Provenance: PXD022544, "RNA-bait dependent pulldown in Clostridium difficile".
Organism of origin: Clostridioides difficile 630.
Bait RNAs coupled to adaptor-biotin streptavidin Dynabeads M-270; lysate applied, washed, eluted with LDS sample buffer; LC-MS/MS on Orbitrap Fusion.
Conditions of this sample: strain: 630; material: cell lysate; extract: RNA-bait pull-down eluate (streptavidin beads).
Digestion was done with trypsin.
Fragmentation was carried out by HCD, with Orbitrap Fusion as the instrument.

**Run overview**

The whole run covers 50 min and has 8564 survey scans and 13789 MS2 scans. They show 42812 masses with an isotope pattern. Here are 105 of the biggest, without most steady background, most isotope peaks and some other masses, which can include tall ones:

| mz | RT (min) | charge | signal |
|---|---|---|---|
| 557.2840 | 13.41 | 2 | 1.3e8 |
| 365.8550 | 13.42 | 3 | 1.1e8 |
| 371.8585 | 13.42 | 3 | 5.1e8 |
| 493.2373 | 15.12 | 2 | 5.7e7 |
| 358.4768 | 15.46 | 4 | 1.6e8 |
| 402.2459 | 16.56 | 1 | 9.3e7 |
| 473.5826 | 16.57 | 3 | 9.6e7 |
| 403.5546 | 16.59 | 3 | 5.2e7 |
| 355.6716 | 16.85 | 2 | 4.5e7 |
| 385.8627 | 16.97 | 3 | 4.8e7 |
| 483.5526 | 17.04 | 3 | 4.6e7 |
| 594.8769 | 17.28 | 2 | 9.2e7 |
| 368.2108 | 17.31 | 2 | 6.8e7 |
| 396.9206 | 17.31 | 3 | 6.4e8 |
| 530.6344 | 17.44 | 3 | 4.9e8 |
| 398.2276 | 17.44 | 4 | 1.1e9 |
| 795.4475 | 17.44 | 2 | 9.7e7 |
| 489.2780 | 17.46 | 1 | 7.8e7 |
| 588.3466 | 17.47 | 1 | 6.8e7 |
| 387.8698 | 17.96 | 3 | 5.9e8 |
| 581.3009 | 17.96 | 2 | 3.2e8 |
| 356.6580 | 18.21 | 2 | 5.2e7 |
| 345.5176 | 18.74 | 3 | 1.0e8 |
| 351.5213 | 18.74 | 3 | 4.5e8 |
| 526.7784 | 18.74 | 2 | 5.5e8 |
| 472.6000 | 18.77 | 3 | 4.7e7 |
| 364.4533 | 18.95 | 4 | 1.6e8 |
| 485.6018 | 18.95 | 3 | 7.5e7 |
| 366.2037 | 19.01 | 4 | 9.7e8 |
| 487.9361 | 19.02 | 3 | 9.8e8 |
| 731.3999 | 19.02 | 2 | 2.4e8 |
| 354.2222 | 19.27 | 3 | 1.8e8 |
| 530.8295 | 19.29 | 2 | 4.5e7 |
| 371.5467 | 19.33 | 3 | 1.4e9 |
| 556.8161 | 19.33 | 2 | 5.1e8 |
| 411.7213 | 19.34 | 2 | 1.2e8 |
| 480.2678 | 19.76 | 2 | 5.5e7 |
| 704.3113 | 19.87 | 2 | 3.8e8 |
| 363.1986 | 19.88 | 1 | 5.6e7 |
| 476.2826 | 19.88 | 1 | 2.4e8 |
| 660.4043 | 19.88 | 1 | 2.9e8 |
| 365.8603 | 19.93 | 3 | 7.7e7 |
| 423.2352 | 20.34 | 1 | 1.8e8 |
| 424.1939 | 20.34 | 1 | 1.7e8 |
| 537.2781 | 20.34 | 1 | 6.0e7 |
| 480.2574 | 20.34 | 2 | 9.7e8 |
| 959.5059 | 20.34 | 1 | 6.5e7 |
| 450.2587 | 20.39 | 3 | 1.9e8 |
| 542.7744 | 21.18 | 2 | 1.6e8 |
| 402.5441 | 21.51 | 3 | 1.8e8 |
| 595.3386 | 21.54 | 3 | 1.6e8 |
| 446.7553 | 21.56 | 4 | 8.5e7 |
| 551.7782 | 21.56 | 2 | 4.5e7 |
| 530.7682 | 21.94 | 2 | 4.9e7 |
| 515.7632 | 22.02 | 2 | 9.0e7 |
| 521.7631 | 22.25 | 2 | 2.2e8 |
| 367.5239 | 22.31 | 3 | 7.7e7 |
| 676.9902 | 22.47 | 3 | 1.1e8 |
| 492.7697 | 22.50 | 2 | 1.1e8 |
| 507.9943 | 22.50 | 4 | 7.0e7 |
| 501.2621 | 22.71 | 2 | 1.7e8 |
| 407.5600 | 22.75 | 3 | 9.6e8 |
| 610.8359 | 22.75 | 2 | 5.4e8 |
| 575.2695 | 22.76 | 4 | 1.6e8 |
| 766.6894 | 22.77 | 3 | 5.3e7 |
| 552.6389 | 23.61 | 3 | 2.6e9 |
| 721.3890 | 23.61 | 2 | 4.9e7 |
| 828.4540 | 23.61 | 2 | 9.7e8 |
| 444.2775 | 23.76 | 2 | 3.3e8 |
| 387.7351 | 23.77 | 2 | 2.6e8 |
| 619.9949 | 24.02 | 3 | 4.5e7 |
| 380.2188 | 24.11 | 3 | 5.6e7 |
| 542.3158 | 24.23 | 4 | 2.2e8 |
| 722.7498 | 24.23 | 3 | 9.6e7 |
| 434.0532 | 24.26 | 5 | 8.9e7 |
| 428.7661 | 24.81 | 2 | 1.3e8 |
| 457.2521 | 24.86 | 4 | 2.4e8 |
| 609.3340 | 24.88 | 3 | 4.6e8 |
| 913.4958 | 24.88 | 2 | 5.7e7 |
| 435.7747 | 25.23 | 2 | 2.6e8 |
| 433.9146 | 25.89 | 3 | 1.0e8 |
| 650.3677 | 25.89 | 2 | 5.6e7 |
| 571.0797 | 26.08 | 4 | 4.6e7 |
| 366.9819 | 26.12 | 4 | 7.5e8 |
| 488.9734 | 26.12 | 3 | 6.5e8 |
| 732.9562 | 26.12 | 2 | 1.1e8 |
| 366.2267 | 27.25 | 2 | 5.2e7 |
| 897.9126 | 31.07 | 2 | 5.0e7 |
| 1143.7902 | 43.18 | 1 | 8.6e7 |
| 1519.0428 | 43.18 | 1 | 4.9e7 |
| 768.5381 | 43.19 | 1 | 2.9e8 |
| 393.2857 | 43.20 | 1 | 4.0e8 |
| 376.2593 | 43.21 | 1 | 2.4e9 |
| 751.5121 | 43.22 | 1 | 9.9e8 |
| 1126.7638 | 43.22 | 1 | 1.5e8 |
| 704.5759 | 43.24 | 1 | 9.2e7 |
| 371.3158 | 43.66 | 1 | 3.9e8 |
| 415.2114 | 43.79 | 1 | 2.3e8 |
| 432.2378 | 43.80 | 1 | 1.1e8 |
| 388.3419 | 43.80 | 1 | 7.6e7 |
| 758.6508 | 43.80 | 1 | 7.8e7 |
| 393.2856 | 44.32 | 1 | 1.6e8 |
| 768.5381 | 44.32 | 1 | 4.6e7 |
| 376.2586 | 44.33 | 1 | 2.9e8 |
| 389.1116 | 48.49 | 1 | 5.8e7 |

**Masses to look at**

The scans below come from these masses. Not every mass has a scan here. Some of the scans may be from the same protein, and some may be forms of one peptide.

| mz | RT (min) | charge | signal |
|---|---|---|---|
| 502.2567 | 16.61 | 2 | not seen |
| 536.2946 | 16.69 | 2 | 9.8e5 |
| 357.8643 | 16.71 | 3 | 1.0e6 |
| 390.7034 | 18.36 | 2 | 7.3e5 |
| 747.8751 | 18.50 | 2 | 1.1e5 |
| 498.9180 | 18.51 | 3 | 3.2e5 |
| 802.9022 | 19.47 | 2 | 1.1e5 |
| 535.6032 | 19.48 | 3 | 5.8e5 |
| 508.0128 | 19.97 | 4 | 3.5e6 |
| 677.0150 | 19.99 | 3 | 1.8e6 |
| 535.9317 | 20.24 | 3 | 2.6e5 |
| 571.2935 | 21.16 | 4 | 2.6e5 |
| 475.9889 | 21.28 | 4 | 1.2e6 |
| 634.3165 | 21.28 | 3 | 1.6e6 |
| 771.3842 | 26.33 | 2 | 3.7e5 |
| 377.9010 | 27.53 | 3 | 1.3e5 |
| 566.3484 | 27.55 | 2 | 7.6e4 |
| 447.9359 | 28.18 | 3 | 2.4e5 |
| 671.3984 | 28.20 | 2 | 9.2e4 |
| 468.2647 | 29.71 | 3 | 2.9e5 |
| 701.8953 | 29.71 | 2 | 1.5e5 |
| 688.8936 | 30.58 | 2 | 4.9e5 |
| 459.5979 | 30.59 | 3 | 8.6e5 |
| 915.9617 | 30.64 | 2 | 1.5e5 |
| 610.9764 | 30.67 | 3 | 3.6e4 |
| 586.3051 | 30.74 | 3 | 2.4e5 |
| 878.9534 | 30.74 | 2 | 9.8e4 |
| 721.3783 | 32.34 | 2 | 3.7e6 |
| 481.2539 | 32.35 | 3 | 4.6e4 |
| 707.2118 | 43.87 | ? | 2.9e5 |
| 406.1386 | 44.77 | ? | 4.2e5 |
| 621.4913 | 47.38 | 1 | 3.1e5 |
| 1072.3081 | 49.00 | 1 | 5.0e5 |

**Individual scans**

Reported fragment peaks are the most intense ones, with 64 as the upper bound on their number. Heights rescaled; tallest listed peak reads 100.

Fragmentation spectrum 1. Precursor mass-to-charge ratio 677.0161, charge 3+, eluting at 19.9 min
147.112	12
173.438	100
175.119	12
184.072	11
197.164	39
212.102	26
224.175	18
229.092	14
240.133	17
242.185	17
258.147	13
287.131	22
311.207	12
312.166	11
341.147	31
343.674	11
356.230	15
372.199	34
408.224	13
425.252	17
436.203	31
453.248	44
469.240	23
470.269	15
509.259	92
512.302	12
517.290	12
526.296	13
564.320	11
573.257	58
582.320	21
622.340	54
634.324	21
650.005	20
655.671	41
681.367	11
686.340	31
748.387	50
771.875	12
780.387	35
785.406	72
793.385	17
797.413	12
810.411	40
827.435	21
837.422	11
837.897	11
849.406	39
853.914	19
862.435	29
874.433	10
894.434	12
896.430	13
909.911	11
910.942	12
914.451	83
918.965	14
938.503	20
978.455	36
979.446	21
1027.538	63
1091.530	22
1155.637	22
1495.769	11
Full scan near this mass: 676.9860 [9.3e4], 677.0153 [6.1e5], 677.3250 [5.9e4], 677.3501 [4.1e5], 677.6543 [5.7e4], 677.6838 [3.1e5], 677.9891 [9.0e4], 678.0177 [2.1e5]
Proposed peptide: KINNPNEKLEYLHNM[+15.9949]R
Confidence in the match: 0.99
Lower-ranked matches: none in contention
Source protein: Glycosyltransferase (CD630_02400, Q18CX6)
Peak identities:
175.119	y1+
224.175	b2-H2O+
242.185	b2+
287.131	y4++
341.147	internal PNE
343.674	y5++
356.230	b3+
372.199	y3-CH4SO+
436.203	y3+
453.248	b4-NH3+
469.240	internal PNEK
470.269	b4+
509.259	y4-CH4SO+
517.290	b9-H2O++
526.296	b9++
573.257	y4+
622.340	y5-CH4SO+
681.367	b6+
686.340	y5+
748.387	y12-CH4SO++
771.875	y12-NH3++
780.387	y12++
785.406	y6-CH4SO+
793.385	b7-NH3+
797.413	b13++
810.411	b7+
837.422	y13++
849.406	y6+
862.435	y14-CH4SO++
894.434	y14++
914.451	y7-CH4SO+
918.965	b15-H2O++
938.503	b8+
978.455	y7+
1027.538	y8-CH4SO+
1091.530	y8+
1495.769	y12-CH4SO+

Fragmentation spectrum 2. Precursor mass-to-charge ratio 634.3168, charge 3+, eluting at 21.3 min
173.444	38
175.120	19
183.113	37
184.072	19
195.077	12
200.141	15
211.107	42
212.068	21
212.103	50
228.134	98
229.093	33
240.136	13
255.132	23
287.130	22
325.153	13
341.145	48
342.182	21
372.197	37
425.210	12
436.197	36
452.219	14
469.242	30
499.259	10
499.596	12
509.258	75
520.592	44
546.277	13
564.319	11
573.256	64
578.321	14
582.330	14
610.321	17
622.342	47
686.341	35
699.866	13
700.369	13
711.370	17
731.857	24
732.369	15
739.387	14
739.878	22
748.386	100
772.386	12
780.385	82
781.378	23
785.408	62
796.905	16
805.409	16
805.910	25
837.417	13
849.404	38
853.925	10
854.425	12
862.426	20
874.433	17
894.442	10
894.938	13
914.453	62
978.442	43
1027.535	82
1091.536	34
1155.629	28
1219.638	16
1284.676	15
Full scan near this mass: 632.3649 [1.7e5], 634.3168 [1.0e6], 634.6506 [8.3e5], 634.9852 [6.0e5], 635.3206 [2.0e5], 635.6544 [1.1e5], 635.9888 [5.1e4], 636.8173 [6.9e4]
Relative to scan 1, the neutral mass is about 128.10 Da lighter. Recurring here: scan 1's y4++, y5+, y6+, y7+, y8+, y12++, y13++ and y14++. Shifted by that mass: that scan's b3+ to 228.134 (b2+ here).
Proposed peptide: INNPNEKLEYLHNM[+15.9949]R
Confidence in the match: 0.99
Lower-ranked matches: none in contention
Source protein: Glycosyltransferase (CD630_02400, Q18CX6)
Peak identities:
175.120	y1+
200.141	a2+
211.107	b2-NH3+
228.134	b2+
255.132	y4-CH4SO++
287.130	y4++
325.153	b3-NH3+
341.145	internal PNE
342.182	b3+
372.197	y3-CH4SO+
425.210	y6++
436.197	y3+
469.242	internal PNEK
509.258	y4-CH4SO+
520.592	y12+++
546.277	y8++
573.256	y4+
578.321	y9-CH4SO++
582.330	internal PNEKL
610.321	y9++
622.342	y5-CH4SO+
686.341	y5+
699.866	y11-CH4SO++
700.369	y11-CH4SO++ isotope
711.370	internal PNEKLE
731.857	y11++
748.386	y12-CH4SO++
780.385	y12++
781.378	b13-H2O++
785.408	y6-CH4SO+
805.409	y13-CH4SO++
805.910	y13-CH4SO++ isotope
837.417	y13++
849.404	y6+
862.426	y14-CH4SO++
894.442	y14++
894.938	y14++ isotope
914.453	y7-CH4SO+
978.442	y7+
1027.535	y8-CH4SO+
1091.536	y8+
1155.629	y9-CH4SO+
1219.638	y9+
1284.676	y10-CH4SO+

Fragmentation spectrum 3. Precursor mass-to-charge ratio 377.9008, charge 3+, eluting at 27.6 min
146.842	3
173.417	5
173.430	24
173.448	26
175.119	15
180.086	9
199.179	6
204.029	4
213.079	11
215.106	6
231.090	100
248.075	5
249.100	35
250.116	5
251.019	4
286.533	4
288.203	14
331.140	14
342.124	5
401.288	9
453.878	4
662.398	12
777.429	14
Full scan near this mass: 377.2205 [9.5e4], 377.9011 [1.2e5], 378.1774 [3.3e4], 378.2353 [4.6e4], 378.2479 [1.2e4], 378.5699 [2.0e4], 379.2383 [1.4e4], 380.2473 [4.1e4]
Proposed peptide: LLKDNFIIR
Confidence in the match: 0.99
Lower-ranked matches: none in contention
Source protein: Glycosyltransferase (CD630_02400, Q18CX6)
Peak identities:
175.119	y1+
199.179	a2+
288.203	y2+
401.288	y3+
662.398	y5+
777.429	y6+

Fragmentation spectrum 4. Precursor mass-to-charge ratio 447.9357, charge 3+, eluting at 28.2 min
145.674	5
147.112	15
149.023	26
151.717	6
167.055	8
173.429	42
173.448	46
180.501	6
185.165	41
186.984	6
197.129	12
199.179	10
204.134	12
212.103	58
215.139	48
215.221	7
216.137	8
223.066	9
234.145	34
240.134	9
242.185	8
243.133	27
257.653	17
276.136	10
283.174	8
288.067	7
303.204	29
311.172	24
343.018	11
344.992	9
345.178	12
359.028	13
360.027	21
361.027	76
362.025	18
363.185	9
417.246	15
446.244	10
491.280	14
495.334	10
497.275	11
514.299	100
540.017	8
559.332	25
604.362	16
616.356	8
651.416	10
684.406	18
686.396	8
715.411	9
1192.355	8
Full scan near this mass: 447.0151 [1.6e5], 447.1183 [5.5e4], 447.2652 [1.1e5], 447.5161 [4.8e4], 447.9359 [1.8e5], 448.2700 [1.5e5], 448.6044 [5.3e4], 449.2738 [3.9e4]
Proposed peptide: M[+15.9949]KLGIVGLPNVGK
Confidence in the match: 0.99
Lower-ranked matches: none in contention
Source protein: Ribosome-binding ATPase YchF (ychF, Q182Z7)
Peak identities:
147.112	y1+
204.134	y2+
257.653	y5++
276.136	b2+
303.204	y3+
311.172	internal PNV
417.246	y4+
446.244	b4+
497.275	y5-NH3+
514.299	y5+
559.332	b5+
651.416	b7-CH4SO+
684.406	y7+
715.411	b7+

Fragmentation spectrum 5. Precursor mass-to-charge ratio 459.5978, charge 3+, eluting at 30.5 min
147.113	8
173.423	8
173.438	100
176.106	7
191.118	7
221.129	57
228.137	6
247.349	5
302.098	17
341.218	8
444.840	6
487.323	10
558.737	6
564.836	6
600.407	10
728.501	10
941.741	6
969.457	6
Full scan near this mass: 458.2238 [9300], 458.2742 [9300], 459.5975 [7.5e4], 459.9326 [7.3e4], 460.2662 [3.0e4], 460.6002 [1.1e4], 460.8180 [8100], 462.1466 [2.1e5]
Proposed peptide: TFADDVKILNIK
Confidence in the match: 0.90
Lower-ranked matches: none in contention
Source protein: Glycosyltransferase (CD630_02400, Q18CX6)
Peak identities:
147.113	y1+
221.129	a2+
302.098	internal ADD
341.218	internal ILN
487.323	y4+
564.836	y10++
600.407	y5+
728.501	y6+

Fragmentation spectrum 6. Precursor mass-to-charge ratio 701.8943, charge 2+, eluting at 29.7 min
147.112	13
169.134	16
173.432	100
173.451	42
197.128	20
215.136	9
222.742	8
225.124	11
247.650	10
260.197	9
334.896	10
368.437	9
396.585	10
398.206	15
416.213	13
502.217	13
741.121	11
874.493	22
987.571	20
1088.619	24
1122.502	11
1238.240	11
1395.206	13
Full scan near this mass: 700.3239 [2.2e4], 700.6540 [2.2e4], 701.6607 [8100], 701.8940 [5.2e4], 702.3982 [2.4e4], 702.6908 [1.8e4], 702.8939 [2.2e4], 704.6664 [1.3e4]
Proposed peptide: ADKTLGSELDLLK
Confidence in the match: 0.90
Lower-ranked matches: none in contention
Source protein: Ribosome-binding ATPase YchF (ychF, Q182Z7)
Peak identities:
147.112	y1+
260.197	y2+
398.206	b4-H2O+
416.213	b4+
874.493	y8+
987.571	y9+
1088.619	y10+

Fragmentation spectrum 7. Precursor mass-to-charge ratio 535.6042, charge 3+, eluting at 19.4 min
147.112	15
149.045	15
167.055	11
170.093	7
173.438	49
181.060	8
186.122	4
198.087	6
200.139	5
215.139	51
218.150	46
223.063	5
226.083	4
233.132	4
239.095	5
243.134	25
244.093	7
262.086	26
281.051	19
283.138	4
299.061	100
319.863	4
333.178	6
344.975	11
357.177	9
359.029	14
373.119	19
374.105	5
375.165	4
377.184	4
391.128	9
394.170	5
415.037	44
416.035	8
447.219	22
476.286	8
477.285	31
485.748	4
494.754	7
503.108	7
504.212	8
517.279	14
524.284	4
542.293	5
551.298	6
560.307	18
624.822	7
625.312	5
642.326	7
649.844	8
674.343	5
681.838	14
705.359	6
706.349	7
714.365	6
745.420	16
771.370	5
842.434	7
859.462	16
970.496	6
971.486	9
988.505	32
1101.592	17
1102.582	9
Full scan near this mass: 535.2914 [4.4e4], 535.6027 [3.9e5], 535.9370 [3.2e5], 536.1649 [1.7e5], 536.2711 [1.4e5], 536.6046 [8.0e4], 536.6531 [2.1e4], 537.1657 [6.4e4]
Proposed peptide: IENM[+15.9949]IENGKINDAK
Confidence in the match: 0.99
Lower-ranked matches: none in contention
Source protein: Glycosyltransferase (CD630_02400, Q18CX6)
Peak identities:
147.112	y1+
200.139	y2-H2O+
215.139	a2+
218.150	y2+
243.134	b2+
333.178	y3+
357.177	b3+
373.119	internal ENM[+15.9949]-H2O
391.128	internal ENM[+15.9949]
447.219	y4+
485.748	y9-H2O++
494.754	y9++
504.212	b4+
542.293	y5-H2O+
551.298	y10++
560.307	y5+
624.822	y11++
681.838	y12++
745.420	y7+
842.434	y8-NH3+
859.462	y8+
970.496	y9-H2O+
971.486	y9-NH3+
988.505	y9+
1101.592	y10+

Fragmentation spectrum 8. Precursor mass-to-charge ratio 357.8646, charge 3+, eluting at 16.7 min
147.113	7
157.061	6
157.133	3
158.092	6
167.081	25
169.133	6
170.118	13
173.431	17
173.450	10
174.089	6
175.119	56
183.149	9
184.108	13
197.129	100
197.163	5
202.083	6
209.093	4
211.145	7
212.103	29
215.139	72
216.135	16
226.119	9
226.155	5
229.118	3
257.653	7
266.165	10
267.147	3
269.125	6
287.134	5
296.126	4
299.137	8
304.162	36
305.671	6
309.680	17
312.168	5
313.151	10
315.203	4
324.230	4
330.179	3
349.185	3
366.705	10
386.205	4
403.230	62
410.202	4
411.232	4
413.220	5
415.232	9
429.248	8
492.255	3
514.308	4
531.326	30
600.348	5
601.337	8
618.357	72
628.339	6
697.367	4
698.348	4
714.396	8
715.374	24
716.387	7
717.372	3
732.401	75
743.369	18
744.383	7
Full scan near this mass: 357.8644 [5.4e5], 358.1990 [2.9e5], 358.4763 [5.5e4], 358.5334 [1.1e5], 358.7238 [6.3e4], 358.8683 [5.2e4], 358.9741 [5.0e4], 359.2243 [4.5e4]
Proposed peptide: EIPNSKVER
Confidence in the match: 0.99
Lower-ranked matches: none in contention
Source protein: Glycosyltransferase (CD630_02400, Q18CX6)
Peak identities:
158.092	y1-NH3+
174.089	internal NS-CO
175.119	y1+
183.149	internal IP-CO
184.108	internal PN-CO
202.083	internal NS
211.145	internal IP
212.103	internal PN
215.139	a2+
216.135	internal SK
229.118	internal VE
257.653	y4-NH3++
266.165	y4++
287.134	y2-NH3+
299.137	internal PNS
304.162	y2+
309.680	y5++
312.168	internal NSK-H2O
315.203	internal SKV
330.179	internal NSK
366.705	y6++
386.205	y3-NH3+
403.230	y3+
415.232	y7++
429.248	internal NSKV
531.326	y4+
600.348	y5-H2O+
601.337	y5-NH3+
618.357	y5+
714.396	y6-H2O+
715.374	y6-NH3+
732.401	y6+

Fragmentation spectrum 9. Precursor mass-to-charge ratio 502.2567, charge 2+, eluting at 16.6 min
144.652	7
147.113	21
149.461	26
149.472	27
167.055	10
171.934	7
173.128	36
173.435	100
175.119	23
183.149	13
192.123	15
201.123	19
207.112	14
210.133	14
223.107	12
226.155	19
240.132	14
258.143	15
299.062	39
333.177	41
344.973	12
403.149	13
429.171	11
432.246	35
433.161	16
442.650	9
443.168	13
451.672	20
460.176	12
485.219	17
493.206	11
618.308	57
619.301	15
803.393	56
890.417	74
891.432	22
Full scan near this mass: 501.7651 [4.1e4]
Proposed peptide: LSGQGEVGEK
Confidence in the match: 0.99
Lower-ranked matches: none in contention
Source protein: Chaperone protein DnaJ (dnaJ, Q182E7)
Peak identities:
147.113	y1+
173.128	a2+
201.123	b2+
240.132	b3-H2O+
258.143	b3+
333.177	y3+
432.246	y4+
618.308	y6+
803.393	y8+
890.417	y9+

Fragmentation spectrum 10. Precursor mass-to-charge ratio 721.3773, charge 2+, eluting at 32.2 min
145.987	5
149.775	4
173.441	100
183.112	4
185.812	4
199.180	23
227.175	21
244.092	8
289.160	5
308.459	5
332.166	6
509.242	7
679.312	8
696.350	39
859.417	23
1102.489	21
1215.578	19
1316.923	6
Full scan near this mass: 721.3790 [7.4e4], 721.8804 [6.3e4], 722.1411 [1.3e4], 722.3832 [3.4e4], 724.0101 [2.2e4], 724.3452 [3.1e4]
Proposed peptide: ILLNEYPFYNR
Confidence in the match: 0.99
Lower-ranked matches: none in contention
Source protein: Glycosyltransferase (CD630_02400, Q18CX6)
Peak identities:
199.180	a2+
227.175	b2+
244.092	internal NE
289.160	y2+
679.312	y5-NH3+
696.350	y5+
859.417	y6+
1102.489	y8+
1215.578	y9+

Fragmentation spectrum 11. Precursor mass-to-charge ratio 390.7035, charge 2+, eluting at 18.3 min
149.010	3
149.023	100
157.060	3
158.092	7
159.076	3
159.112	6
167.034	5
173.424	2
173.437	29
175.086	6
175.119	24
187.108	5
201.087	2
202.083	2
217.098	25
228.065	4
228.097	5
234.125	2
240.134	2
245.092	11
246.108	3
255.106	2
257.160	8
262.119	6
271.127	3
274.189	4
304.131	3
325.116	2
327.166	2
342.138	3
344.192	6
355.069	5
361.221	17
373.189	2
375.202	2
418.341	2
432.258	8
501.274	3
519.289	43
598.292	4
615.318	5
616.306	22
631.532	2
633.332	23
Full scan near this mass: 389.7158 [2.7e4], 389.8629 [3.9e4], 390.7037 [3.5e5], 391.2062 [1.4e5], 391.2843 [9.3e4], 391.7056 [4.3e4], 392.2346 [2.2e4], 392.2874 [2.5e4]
Proposed peptide: FNSASVR
Confidence in the match: 0.99
Lower-ranked matches: none in contention
Source protein: Glycosyltransferase (CD630_02400, Q18CX6)
Peak identities:
158.092	y1-NH3+
159.076	internal SA
159.112	internal SV-CO
175.119	y1+
187.108	internal SV
202.083	internal NS
228.097	internal SAS-H2O
234.125	a2+
245.092	b2-NH3+
246.108	internal SAS
257.160	y2-NH3+
262.119	b2+
274.189	y2+
344.192	y3-NH3+
361.221	y3+
432.258	y4+
501.274	y5-H2O+
519.289	y5+
615.318	y6-H2O+
616.306	y6-NH3+
633.332	y6+

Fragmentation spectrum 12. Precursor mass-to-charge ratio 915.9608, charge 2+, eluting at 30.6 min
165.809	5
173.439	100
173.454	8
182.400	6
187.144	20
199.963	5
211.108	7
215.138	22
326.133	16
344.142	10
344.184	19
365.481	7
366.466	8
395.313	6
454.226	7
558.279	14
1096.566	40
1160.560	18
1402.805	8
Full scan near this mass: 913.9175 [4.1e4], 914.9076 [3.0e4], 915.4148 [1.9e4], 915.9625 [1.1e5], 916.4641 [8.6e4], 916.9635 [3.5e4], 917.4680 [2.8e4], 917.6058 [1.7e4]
Proposed peptide: TIEVDIPAGIDDGQM[+15.9949]IK
Confidence in the match: 0.90
Lower-ranked matches: none in contention
Source protein: Chaperone protein DnaJ (dnaJ, Q182E7)
Peak identities:
187.144	a2+
215.138	b2+
344.184	b3+
454.226	internal PAGID
558.279	b5+
1096.566	y11-CH4SO+
1160.560	y11+

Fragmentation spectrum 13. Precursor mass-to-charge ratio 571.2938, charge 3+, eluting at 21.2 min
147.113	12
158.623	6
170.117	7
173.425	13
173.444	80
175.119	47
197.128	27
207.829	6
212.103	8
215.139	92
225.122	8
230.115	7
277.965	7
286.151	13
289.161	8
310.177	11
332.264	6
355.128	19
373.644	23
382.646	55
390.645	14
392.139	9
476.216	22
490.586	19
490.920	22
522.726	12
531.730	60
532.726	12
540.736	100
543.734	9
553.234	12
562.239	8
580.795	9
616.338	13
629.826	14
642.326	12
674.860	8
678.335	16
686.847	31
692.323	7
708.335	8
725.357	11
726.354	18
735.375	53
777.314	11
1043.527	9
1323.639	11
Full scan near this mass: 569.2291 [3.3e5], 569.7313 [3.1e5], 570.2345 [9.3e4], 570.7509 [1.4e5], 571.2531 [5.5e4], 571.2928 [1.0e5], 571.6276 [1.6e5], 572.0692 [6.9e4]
Compared with scan 8, this peptide measures about 640.29 Da heavier. Shifted by that mass, divided by the ion's charge: that scan's y3+ to 1043.527 (y8+ here), y5++ to 629.826 (y10++ here), y6++ to 686.847 (y11++ here), y7++ to 735.375 (y12++ here).
Proposed peptide: EIPNSKVERDSFYK
Confidence in the match: 0.90
Lower-ranked matches: none in contention
Source protein: Glycosyltransferase (CD630_02400, Q18CX6)
Peak identities:
147.113	y1+
215.139	a2+
225.122	b2-H2O+
310.177	y2+
490.586	y12+++
490.920	y12+++ isotope
629.826	y10++
678.335	y11-NH3++
686.847	y11++
735.375	y12++
1043.527	y8+

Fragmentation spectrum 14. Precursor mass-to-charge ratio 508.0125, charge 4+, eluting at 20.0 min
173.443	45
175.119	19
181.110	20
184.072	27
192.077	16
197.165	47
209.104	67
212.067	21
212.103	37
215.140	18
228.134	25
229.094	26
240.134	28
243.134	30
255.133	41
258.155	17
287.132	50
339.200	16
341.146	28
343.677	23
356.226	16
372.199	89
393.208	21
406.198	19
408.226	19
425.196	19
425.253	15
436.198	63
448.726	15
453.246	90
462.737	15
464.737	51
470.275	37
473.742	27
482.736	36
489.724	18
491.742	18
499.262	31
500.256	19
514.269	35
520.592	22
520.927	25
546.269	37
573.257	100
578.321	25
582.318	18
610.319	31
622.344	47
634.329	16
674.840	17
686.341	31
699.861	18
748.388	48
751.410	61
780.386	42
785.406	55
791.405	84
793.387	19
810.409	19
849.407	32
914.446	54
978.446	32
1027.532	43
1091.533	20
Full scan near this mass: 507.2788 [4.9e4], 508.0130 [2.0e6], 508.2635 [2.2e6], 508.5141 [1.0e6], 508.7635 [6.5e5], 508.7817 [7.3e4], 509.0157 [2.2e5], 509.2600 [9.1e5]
The same neutral mass as scan 1, at another charge and at about the same time. Recurring here: scan 1's y4+, y4++, y5+, y5++, y6+, y7+, y8+ and y12++.
Proposed peptide: KINNPNEKLEYLHNM[+15.9949]R
Confidence in the match: 0.99
Lower-ranked matches: none in contention
Source protein: Glycosyltransferase (CD630_02400, Q18CX6)
Peak identities:
175.119	y1+
255.133	y4-CH4SO++
258.155	y2-CH4SO+
287.132	y4++
339.200	b3-NH3+
341.146	internal PNE
343.677	y5++
356.226	b3+
372.199	y3-CH4SO+
406.198	internal LEY
436.198	y3+
453.246	b4-NH3+
470.275	b4+
489.724	y7++
514.269	y8-CH4SO++
520.592	y12+++
520.927	y12+++ isotope
546.269	y8++
573.257	y4+
578.321	y9-CH4SO++
610.319	y9++
622.344	y5-CH4SO+
674.840	y10++
686.341	y5+
748.388	y12-CH4SO++
780.386	y12++
785.406	y6-CH4SO+
793.387	b7-NH3+
810.409	b7+
849.407	y6+
914.446	y7-CH4SO+
978.446	y7+
1027.532	y8-CH4SO+
1091.533	y8+

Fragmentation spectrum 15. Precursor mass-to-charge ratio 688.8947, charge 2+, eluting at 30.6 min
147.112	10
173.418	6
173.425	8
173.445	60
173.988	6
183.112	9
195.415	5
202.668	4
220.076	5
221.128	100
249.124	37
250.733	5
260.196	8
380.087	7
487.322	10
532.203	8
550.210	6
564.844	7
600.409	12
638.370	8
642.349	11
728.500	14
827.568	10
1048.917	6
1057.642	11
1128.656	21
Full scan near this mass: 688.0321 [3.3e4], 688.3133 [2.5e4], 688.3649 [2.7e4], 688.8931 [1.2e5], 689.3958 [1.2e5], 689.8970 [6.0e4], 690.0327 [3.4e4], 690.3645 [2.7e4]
The same neutral mass as scan 5, at another charge and at about the same time. Shared peaks include scan 5's y1+, y4+, y5+, y6+ and y10++.
Proposed peptide: TFADDVKILNIK
Confidence in the match: 0.99
Lower-ranked matches: none in contention
Source protein: Glycosyltransferase (CD630_02400, Q18CX6)
Peak identities:
147.112	y1+
221.128	a2+
249.124	b2+
260.196	y2+
487.322	y4+
532.203	b5-H2O+
550.210	b5+
564.844	y10++
600.409	y5+
638.370	y11++
728.500	y6+
827.568	y7+
1057.642	y9+
1128.656	y10+

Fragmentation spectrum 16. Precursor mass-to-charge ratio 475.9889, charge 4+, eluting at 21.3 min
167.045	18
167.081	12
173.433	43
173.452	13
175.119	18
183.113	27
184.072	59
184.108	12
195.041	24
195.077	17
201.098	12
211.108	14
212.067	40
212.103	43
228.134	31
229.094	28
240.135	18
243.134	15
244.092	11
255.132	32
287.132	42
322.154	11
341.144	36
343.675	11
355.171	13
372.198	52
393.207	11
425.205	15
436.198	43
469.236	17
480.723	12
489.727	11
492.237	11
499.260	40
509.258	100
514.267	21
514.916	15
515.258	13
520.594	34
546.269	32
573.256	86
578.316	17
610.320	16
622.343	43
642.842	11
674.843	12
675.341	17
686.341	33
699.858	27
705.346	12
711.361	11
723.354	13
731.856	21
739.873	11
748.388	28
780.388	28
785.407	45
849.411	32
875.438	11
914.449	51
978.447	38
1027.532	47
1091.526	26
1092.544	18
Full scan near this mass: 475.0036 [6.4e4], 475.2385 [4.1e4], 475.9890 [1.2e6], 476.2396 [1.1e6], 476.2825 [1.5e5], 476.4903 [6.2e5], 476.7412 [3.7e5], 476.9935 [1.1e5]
The same neutral mass as scan 2, at another charge and at about the same time. Shared peaks include that scan's y6++, y7+, y8+, y8++, y9++, y11++, y12++ and y12+++.
Proposed peptide: INNPNEKLEYLHNM[+15.9949]R
Confidence in the match: 0.99
Lower-ranked matches: none in contention
Source protein: Glycosyltransferase (CD630_02400, Q18CX6)
Peak identities:
175.119	y1+
211.108	b2-NH3+
228.134	b2+
255.132	y4-CH4SO++
287.132	y4++
322.154	y2+
341.144	internal PNE
343.675	y5++
372.198	y3-CH4SO+
393.207	y6-CH4SO++
425.205	y6++
436.198	y3+
480.723	y7-H2O++
489.727	y7++
509.258	y4-CH4SO+
514.267	y8-CH4SO++
520.594	y12+++
546.269	y8++
573.256	y4+
578.316	y9-CH4SO++
610.320	y9++
622.343	y5-CH4SO+
642.842	y10-CH4SO++
674.843	y10++
675.341	y10++ isotope
686.341	y5+
699.858	y11-CH4SO++
723.354	y11-NH3++
731.856	y11++
748.388	y12-CH4SO++
780.388	y12++
785.407	y6-CH4SO+
849.411	y6+
914.449	y7-CH4SO+
978.447	y7+
1027.532	y8-CH4SO+
1091.526	y8+

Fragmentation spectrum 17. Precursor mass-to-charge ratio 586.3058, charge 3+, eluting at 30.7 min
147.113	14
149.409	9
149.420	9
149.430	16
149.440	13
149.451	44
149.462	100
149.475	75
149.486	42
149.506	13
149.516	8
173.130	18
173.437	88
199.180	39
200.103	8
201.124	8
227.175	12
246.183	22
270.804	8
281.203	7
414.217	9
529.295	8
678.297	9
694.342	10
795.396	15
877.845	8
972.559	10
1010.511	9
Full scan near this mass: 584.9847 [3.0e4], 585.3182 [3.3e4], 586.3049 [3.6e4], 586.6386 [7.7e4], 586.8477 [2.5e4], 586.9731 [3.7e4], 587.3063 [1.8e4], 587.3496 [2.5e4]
Proposed peptide: LLIEDYSKTFADDVK
Confidence in the match: 0.90
Lower-ranked matches: none in contention
Source protein: Glycosyltransferase (CD630_02400, Q18CX6)
Peak identities:
147.113	y1+
199.180	a2+
227.175	b2+
246.183	y2+
694.342	y6+
795.396	y7+
1010.511	y9+

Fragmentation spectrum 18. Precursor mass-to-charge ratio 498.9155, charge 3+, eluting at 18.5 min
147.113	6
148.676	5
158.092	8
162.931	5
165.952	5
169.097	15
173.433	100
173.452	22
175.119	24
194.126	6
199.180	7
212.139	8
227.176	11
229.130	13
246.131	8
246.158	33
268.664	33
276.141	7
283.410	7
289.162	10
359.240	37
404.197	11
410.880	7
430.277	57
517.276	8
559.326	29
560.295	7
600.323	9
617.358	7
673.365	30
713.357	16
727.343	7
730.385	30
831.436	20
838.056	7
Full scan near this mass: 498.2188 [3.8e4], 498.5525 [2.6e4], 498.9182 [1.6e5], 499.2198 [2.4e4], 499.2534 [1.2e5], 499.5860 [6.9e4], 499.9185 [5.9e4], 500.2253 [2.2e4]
Proposed peptide: M[+15.9949]KQLM[+15.9949]TGNEAIAR
Confidence in the match: 0.90
Lower-ranked matches: none in contention
Source protein: Indolepyruvate oxidoreductase subunit IorA (iorA, Q181W5)
Peak identities:
158.092	y1-NH3+
175.119	y1+
212.139	b2-CH4SO+
229.130	y2-NH3+
246.158	y2+
276.141	b2+
359.240	y3+
404.197	b3+
430.277	y4+
517.276	b4+
559.326	y5+
673.365	y6+
713.357	y7-NH3+
730.385	y7+
831.436	y8+

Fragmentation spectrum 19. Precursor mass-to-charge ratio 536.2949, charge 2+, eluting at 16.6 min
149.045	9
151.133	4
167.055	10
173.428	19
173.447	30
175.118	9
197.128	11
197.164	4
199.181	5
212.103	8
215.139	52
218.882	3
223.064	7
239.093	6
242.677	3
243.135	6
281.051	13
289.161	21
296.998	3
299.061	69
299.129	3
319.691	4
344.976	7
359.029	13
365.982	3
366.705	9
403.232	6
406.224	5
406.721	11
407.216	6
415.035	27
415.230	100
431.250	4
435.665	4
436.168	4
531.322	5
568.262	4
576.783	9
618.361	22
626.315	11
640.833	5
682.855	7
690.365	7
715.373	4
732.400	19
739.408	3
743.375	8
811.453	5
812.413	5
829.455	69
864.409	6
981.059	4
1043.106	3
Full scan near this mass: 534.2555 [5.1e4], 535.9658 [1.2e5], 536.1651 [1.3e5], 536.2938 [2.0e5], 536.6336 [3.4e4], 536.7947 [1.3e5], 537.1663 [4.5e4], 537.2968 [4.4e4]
Same neutral mass as scan 8, at another charge and at about the same time. Recurring here: scan 8's y1+, y3+, y4+, y5+, y6+, y6++ and y7++.
Proposed peptide: EIPNSKVER
Confidence in the match: 0.99
Lower-ranked matches: none in contention
Source protein: Glycosyltransferase (CD630_02400, Q18CX6)
Peak identities:
175.118	y1+
212.103	internal PN
215.139	a2+
243.135	b2+
366.705	y6++
403.232	y3+
406.224	y7-H2O++
406.721	y7-NH3++
415.230	y7++
531.322	y4+
618.361	y5+
715.373	y6-NH3+
732.400	y6+
811.453	y7-H2O+
829.455	y7+

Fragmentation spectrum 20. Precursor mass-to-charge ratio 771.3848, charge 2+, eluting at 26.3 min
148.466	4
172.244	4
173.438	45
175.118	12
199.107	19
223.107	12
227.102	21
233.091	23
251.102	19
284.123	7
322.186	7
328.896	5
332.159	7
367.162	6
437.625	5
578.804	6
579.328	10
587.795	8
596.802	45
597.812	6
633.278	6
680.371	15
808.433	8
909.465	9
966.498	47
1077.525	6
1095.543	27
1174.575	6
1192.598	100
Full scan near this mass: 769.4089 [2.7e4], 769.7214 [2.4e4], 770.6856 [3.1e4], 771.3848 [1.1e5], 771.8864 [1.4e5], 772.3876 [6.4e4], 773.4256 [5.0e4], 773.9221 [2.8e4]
Proposed peptide: YSVPEGTQTGTVFR
Confidence in the match: 0.99
Lower-ranked matches: none in contention
Source protein: Chaperone protein DnaJ (dnaJ, Q182E7)
Peak identities:
175.118	y1+
199.107	internal PE-CO
223.107	a2+
227.102	internal PE
233.091	b2-H2O+
251.102	b2+
284.123	internal PEG
322.186	y2+
332.159	b3-H2O+
579.328	y5+
587.795	y11-H2O++
596.802	y11++
633.278	b6+
680.371	y6+
808.433	y7+
909.465	y8+
966.498	y9+
1077.525	y10-H2O+
1095.543	y10+
1174.575	y11-H2O+
1192.598	y11+

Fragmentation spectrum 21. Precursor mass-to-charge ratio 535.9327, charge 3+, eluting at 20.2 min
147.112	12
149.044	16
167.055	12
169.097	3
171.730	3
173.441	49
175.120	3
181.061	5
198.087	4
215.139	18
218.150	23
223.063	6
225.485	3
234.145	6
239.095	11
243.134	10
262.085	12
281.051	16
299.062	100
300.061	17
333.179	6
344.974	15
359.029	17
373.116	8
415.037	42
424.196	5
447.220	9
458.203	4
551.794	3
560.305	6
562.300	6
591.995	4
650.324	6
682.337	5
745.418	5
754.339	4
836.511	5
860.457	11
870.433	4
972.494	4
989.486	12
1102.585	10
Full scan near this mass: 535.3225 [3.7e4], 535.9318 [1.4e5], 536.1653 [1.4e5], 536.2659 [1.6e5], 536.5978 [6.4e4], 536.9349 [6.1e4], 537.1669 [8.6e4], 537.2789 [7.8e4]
Against scan 7, this peptide measures about 0.99 Da heavier. Shared peaks include scan 7's b2+, y1+, y2+, y3+, y4+, y5+ and y7+. Moved by the same mass, divided by the ion's charge: that scan's y8+ to 860.457, y9+ to 989.486, y10+ to 1102.585, y10++ to 551.794, y12++ to 682.337.
Proposed peptide: IENM[+15.9949]IEN[+0.9840]GKINDAK
Confidence in the match: 0.99
Lower-ranked matches: none in contention
Source protein: Glycosyltransferase (CD630_02400, Q18CX6)
Peak identities:
147.112	y1+
215.139	a2+
218.150	y2+
243.134	b2+
333.179	y3+
447.220	y4+
551.794	y10++
560.305	y5+
682.337	y12++
745.418	y7+
860.457	y8+
989.486	y9+
1102.585	y10+

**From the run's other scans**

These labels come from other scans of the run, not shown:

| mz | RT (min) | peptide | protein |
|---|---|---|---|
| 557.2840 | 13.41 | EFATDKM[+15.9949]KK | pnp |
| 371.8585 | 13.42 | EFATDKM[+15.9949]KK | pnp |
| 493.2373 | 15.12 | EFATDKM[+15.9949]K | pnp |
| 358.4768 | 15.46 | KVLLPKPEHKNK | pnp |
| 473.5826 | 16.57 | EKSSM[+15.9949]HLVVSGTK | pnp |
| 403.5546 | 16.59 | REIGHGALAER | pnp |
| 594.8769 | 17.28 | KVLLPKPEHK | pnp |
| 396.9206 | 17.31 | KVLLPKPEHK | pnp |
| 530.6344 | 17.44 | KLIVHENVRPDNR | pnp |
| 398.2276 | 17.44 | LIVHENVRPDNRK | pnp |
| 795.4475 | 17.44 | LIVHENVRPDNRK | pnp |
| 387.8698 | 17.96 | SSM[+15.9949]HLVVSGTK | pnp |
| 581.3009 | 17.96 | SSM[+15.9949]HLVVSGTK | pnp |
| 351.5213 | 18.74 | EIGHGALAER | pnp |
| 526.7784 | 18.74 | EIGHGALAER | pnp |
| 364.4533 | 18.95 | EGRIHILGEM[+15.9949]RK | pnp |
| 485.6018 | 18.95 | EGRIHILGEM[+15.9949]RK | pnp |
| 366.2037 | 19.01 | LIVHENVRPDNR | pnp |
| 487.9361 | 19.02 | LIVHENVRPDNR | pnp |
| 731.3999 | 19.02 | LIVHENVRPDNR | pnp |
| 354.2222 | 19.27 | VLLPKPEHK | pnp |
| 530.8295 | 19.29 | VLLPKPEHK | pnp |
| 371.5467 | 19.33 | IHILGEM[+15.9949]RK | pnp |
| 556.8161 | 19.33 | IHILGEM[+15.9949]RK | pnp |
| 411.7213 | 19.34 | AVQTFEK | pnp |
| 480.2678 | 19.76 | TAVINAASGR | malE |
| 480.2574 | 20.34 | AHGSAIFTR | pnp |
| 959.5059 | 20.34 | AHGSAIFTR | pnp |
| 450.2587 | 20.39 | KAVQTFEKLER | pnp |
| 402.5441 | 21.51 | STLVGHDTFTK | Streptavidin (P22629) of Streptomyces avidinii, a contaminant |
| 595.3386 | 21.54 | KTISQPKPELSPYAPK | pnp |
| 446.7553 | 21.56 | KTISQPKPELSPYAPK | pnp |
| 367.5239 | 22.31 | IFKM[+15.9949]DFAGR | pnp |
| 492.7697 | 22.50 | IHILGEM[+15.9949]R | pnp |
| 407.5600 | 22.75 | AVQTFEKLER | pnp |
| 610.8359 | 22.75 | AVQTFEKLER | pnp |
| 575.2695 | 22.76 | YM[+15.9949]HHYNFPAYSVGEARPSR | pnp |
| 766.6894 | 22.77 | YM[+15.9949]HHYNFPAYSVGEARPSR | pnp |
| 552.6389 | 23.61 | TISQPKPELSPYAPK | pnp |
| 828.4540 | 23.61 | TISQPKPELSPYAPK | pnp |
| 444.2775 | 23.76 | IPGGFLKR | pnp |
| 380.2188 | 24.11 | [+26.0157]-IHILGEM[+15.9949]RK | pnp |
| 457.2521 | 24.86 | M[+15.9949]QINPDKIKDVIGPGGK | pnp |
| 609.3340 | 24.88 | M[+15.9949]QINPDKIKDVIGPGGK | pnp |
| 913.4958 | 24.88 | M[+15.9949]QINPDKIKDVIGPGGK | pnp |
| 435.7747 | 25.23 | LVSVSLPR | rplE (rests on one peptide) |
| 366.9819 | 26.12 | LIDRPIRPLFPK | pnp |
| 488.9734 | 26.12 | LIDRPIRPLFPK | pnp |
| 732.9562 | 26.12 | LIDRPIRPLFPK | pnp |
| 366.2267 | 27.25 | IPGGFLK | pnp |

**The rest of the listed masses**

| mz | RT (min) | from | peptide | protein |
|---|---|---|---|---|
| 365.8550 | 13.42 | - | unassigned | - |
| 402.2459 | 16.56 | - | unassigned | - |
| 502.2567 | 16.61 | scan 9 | LSGQGEVGEK | dnaJ |
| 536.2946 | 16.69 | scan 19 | EIPNSKVER | Glycosyltransferase (Q18CX6) |
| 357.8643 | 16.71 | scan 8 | EIPNSKVER | Glycosyltransferase (Q18CX6) |
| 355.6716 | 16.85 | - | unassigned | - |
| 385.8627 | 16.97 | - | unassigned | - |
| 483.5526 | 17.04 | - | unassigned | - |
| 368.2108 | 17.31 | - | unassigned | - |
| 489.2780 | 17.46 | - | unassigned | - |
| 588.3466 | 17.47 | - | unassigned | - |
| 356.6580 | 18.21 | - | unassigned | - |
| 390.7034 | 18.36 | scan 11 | FNSASVR | Glycosyltransferase (Q18CX6) |
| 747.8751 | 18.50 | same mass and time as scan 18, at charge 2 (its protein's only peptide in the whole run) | M[+15.9949]KQLM[+15.9949]TGNEAIAR | iorA (rests on one peptide) |
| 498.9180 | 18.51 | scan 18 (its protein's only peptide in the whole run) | M[+15.9949]KQLM[+15.9949]TGNEAIAR | iorA (rests on one peptide) |
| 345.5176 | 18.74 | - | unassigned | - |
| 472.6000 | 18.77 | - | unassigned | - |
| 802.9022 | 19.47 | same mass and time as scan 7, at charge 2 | IENM[+15.9949]IENGKINDAK | Glycosyltransferase (Q18CX6) |
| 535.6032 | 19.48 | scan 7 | IENM[+15.9949]IENGKINDAK | Glycosyltransferase (Q18CX6) |
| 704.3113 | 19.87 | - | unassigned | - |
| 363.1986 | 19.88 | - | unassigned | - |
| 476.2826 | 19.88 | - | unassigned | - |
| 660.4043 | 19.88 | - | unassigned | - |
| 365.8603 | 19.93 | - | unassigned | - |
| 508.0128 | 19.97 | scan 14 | KINNPNEKLEYLHNM[+15.9949]R | Glycosyltransferase (Q18CX6) |
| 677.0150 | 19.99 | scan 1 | KINNPNEKLEYLHNM[+15.9949]R | Glycosyltransferase (Q18CX6) |
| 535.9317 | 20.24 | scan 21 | IENM[+15.9949]IEN[+0.9840]GKINDAK | Glycosyltransferase (Q18CX6) |
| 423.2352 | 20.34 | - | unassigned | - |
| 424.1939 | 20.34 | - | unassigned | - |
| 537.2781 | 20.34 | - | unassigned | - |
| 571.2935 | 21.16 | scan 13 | EIPNSKVERDSFYK | Glycosyltransferase (Q18CX6) |
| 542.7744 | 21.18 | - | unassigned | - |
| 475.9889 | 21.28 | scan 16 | INNPNEKLEYLHNM[+15.9949]R | Glycosyltransferase (Q18CX6) |
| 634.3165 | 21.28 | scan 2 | INNPNEKLEYLHNM[+15.9949]R | Glycosyltransferase (Q18CX6) |
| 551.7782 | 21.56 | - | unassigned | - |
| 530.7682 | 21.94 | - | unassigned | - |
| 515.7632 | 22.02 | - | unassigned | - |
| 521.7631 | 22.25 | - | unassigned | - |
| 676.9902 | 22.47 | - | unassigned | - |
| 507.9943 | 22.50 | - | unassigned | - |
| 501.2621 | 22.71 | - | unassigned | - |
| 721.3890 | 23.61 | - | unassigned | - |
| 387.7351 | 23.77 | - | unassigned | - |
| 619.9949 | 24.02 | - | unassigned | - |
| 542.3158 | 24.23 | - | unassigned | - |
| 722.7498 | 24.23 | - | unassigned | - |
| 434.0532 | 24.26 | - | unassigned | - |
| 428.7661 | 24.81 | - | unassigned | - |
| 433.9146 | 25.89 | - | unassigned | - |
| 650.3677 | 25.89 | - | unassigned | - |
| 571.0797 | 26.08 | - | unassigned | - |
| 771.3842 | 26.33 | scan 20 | YSVPEGTQTGTVFR | dnaJ |
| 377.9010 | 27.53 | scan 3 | LLKDNFIIR | Glycosyltransferase (Q18CX6) |
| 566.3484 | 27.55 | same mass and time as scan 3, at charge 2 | LLKDNFIIR | Glycosyltransferase (Q18CX6) |
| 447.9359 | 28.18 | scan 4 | M[+15.9949]KLGIVGLPNVGK | ychF |
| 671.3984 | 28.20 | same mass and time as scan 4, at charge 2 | M[+15.9949]KLGIVGLPNVGK | ychF |
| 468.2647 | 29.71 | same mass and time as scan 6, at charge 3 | ADKTLGSELDLLK | ychF |
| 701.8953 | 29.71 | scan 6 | ADKTLGSELDLLK | ychF |
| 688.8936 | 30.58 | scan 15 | TFADDVKILNIK | Glycosyltransferase (Q18CX6) |
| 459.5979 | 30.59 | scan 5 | TFADDVKILNIK | Glycosyltransferase (Q18CX6) |
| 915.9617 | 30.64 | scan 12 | TIEVDIPAGIDDGQM[+15.9949]IK | dnaJ |
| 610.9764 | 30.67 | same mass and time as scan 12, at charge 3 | TIEVDIPAGIDDGQM[+15.9949]IK | dnaJ |
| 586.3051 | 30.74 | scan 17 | LLIEDYSKTFADDVK | Glycosyltransferase (Q18CX6) |
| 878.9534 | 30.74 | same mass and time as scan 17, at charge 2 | LLIEDYSKTFADDVK | Glycosyltransferase (Q18CX6) |
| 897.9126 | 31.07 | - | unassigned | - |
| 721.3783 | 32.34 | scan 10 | ILLNEYPFYNR | Glycosyltransferase (Q18CX6) |
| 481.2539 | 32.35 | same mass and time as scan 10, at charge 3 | ILLNEYPFYNR | Glycosyltransferase (Q18CX6) |
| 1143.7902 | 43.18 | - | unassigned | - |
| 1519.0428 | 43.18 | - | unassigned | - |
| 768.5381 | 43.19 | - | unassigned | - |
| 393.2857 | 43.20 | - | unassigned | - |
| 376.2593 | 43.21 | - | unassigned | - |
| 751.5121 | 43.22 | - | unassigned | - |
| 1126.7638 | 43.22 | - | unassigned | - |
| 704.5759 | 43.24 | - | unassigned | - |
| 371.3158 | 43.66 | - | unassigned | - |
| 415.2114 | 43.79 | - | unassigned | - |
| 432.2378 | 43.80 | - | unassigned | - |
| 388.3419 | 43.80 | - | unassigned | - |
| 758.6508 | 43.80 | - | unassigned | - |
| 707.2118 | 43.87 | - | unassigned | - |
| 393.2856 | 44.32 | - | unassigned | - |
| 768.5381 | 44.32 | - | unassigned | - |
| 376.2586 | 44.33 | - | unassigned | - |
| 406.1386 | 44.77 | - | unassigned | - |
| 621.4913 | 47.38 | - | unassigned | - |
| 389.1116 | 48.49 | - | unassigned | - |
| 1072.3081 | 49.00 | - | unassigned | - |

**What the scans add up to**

- Scans 1, 2, 3, 5, 7, 8, 10, 11, 13, 14, 15, 16, 17, 19 and 21: 10 peptides of Glycosyltransferase (CD630_02400, Q18CX6). These scans cover residues 108-114, 381-394, 583-609 and 630-672 of its 713 residues.
- Scans 4 and 6: 2 peptides of Ribosome-binding ATPase YchF (ychF, Q182Z7). These scans cover residues 1-13 and 151-163 of its 365 residues.
- Scans 9, 12 and 20: 3 peptides of Chaperone protein DnaJ (dnaJ, Q182E7). These scans cover residues 225-251 and 305-318 of its 384 residues.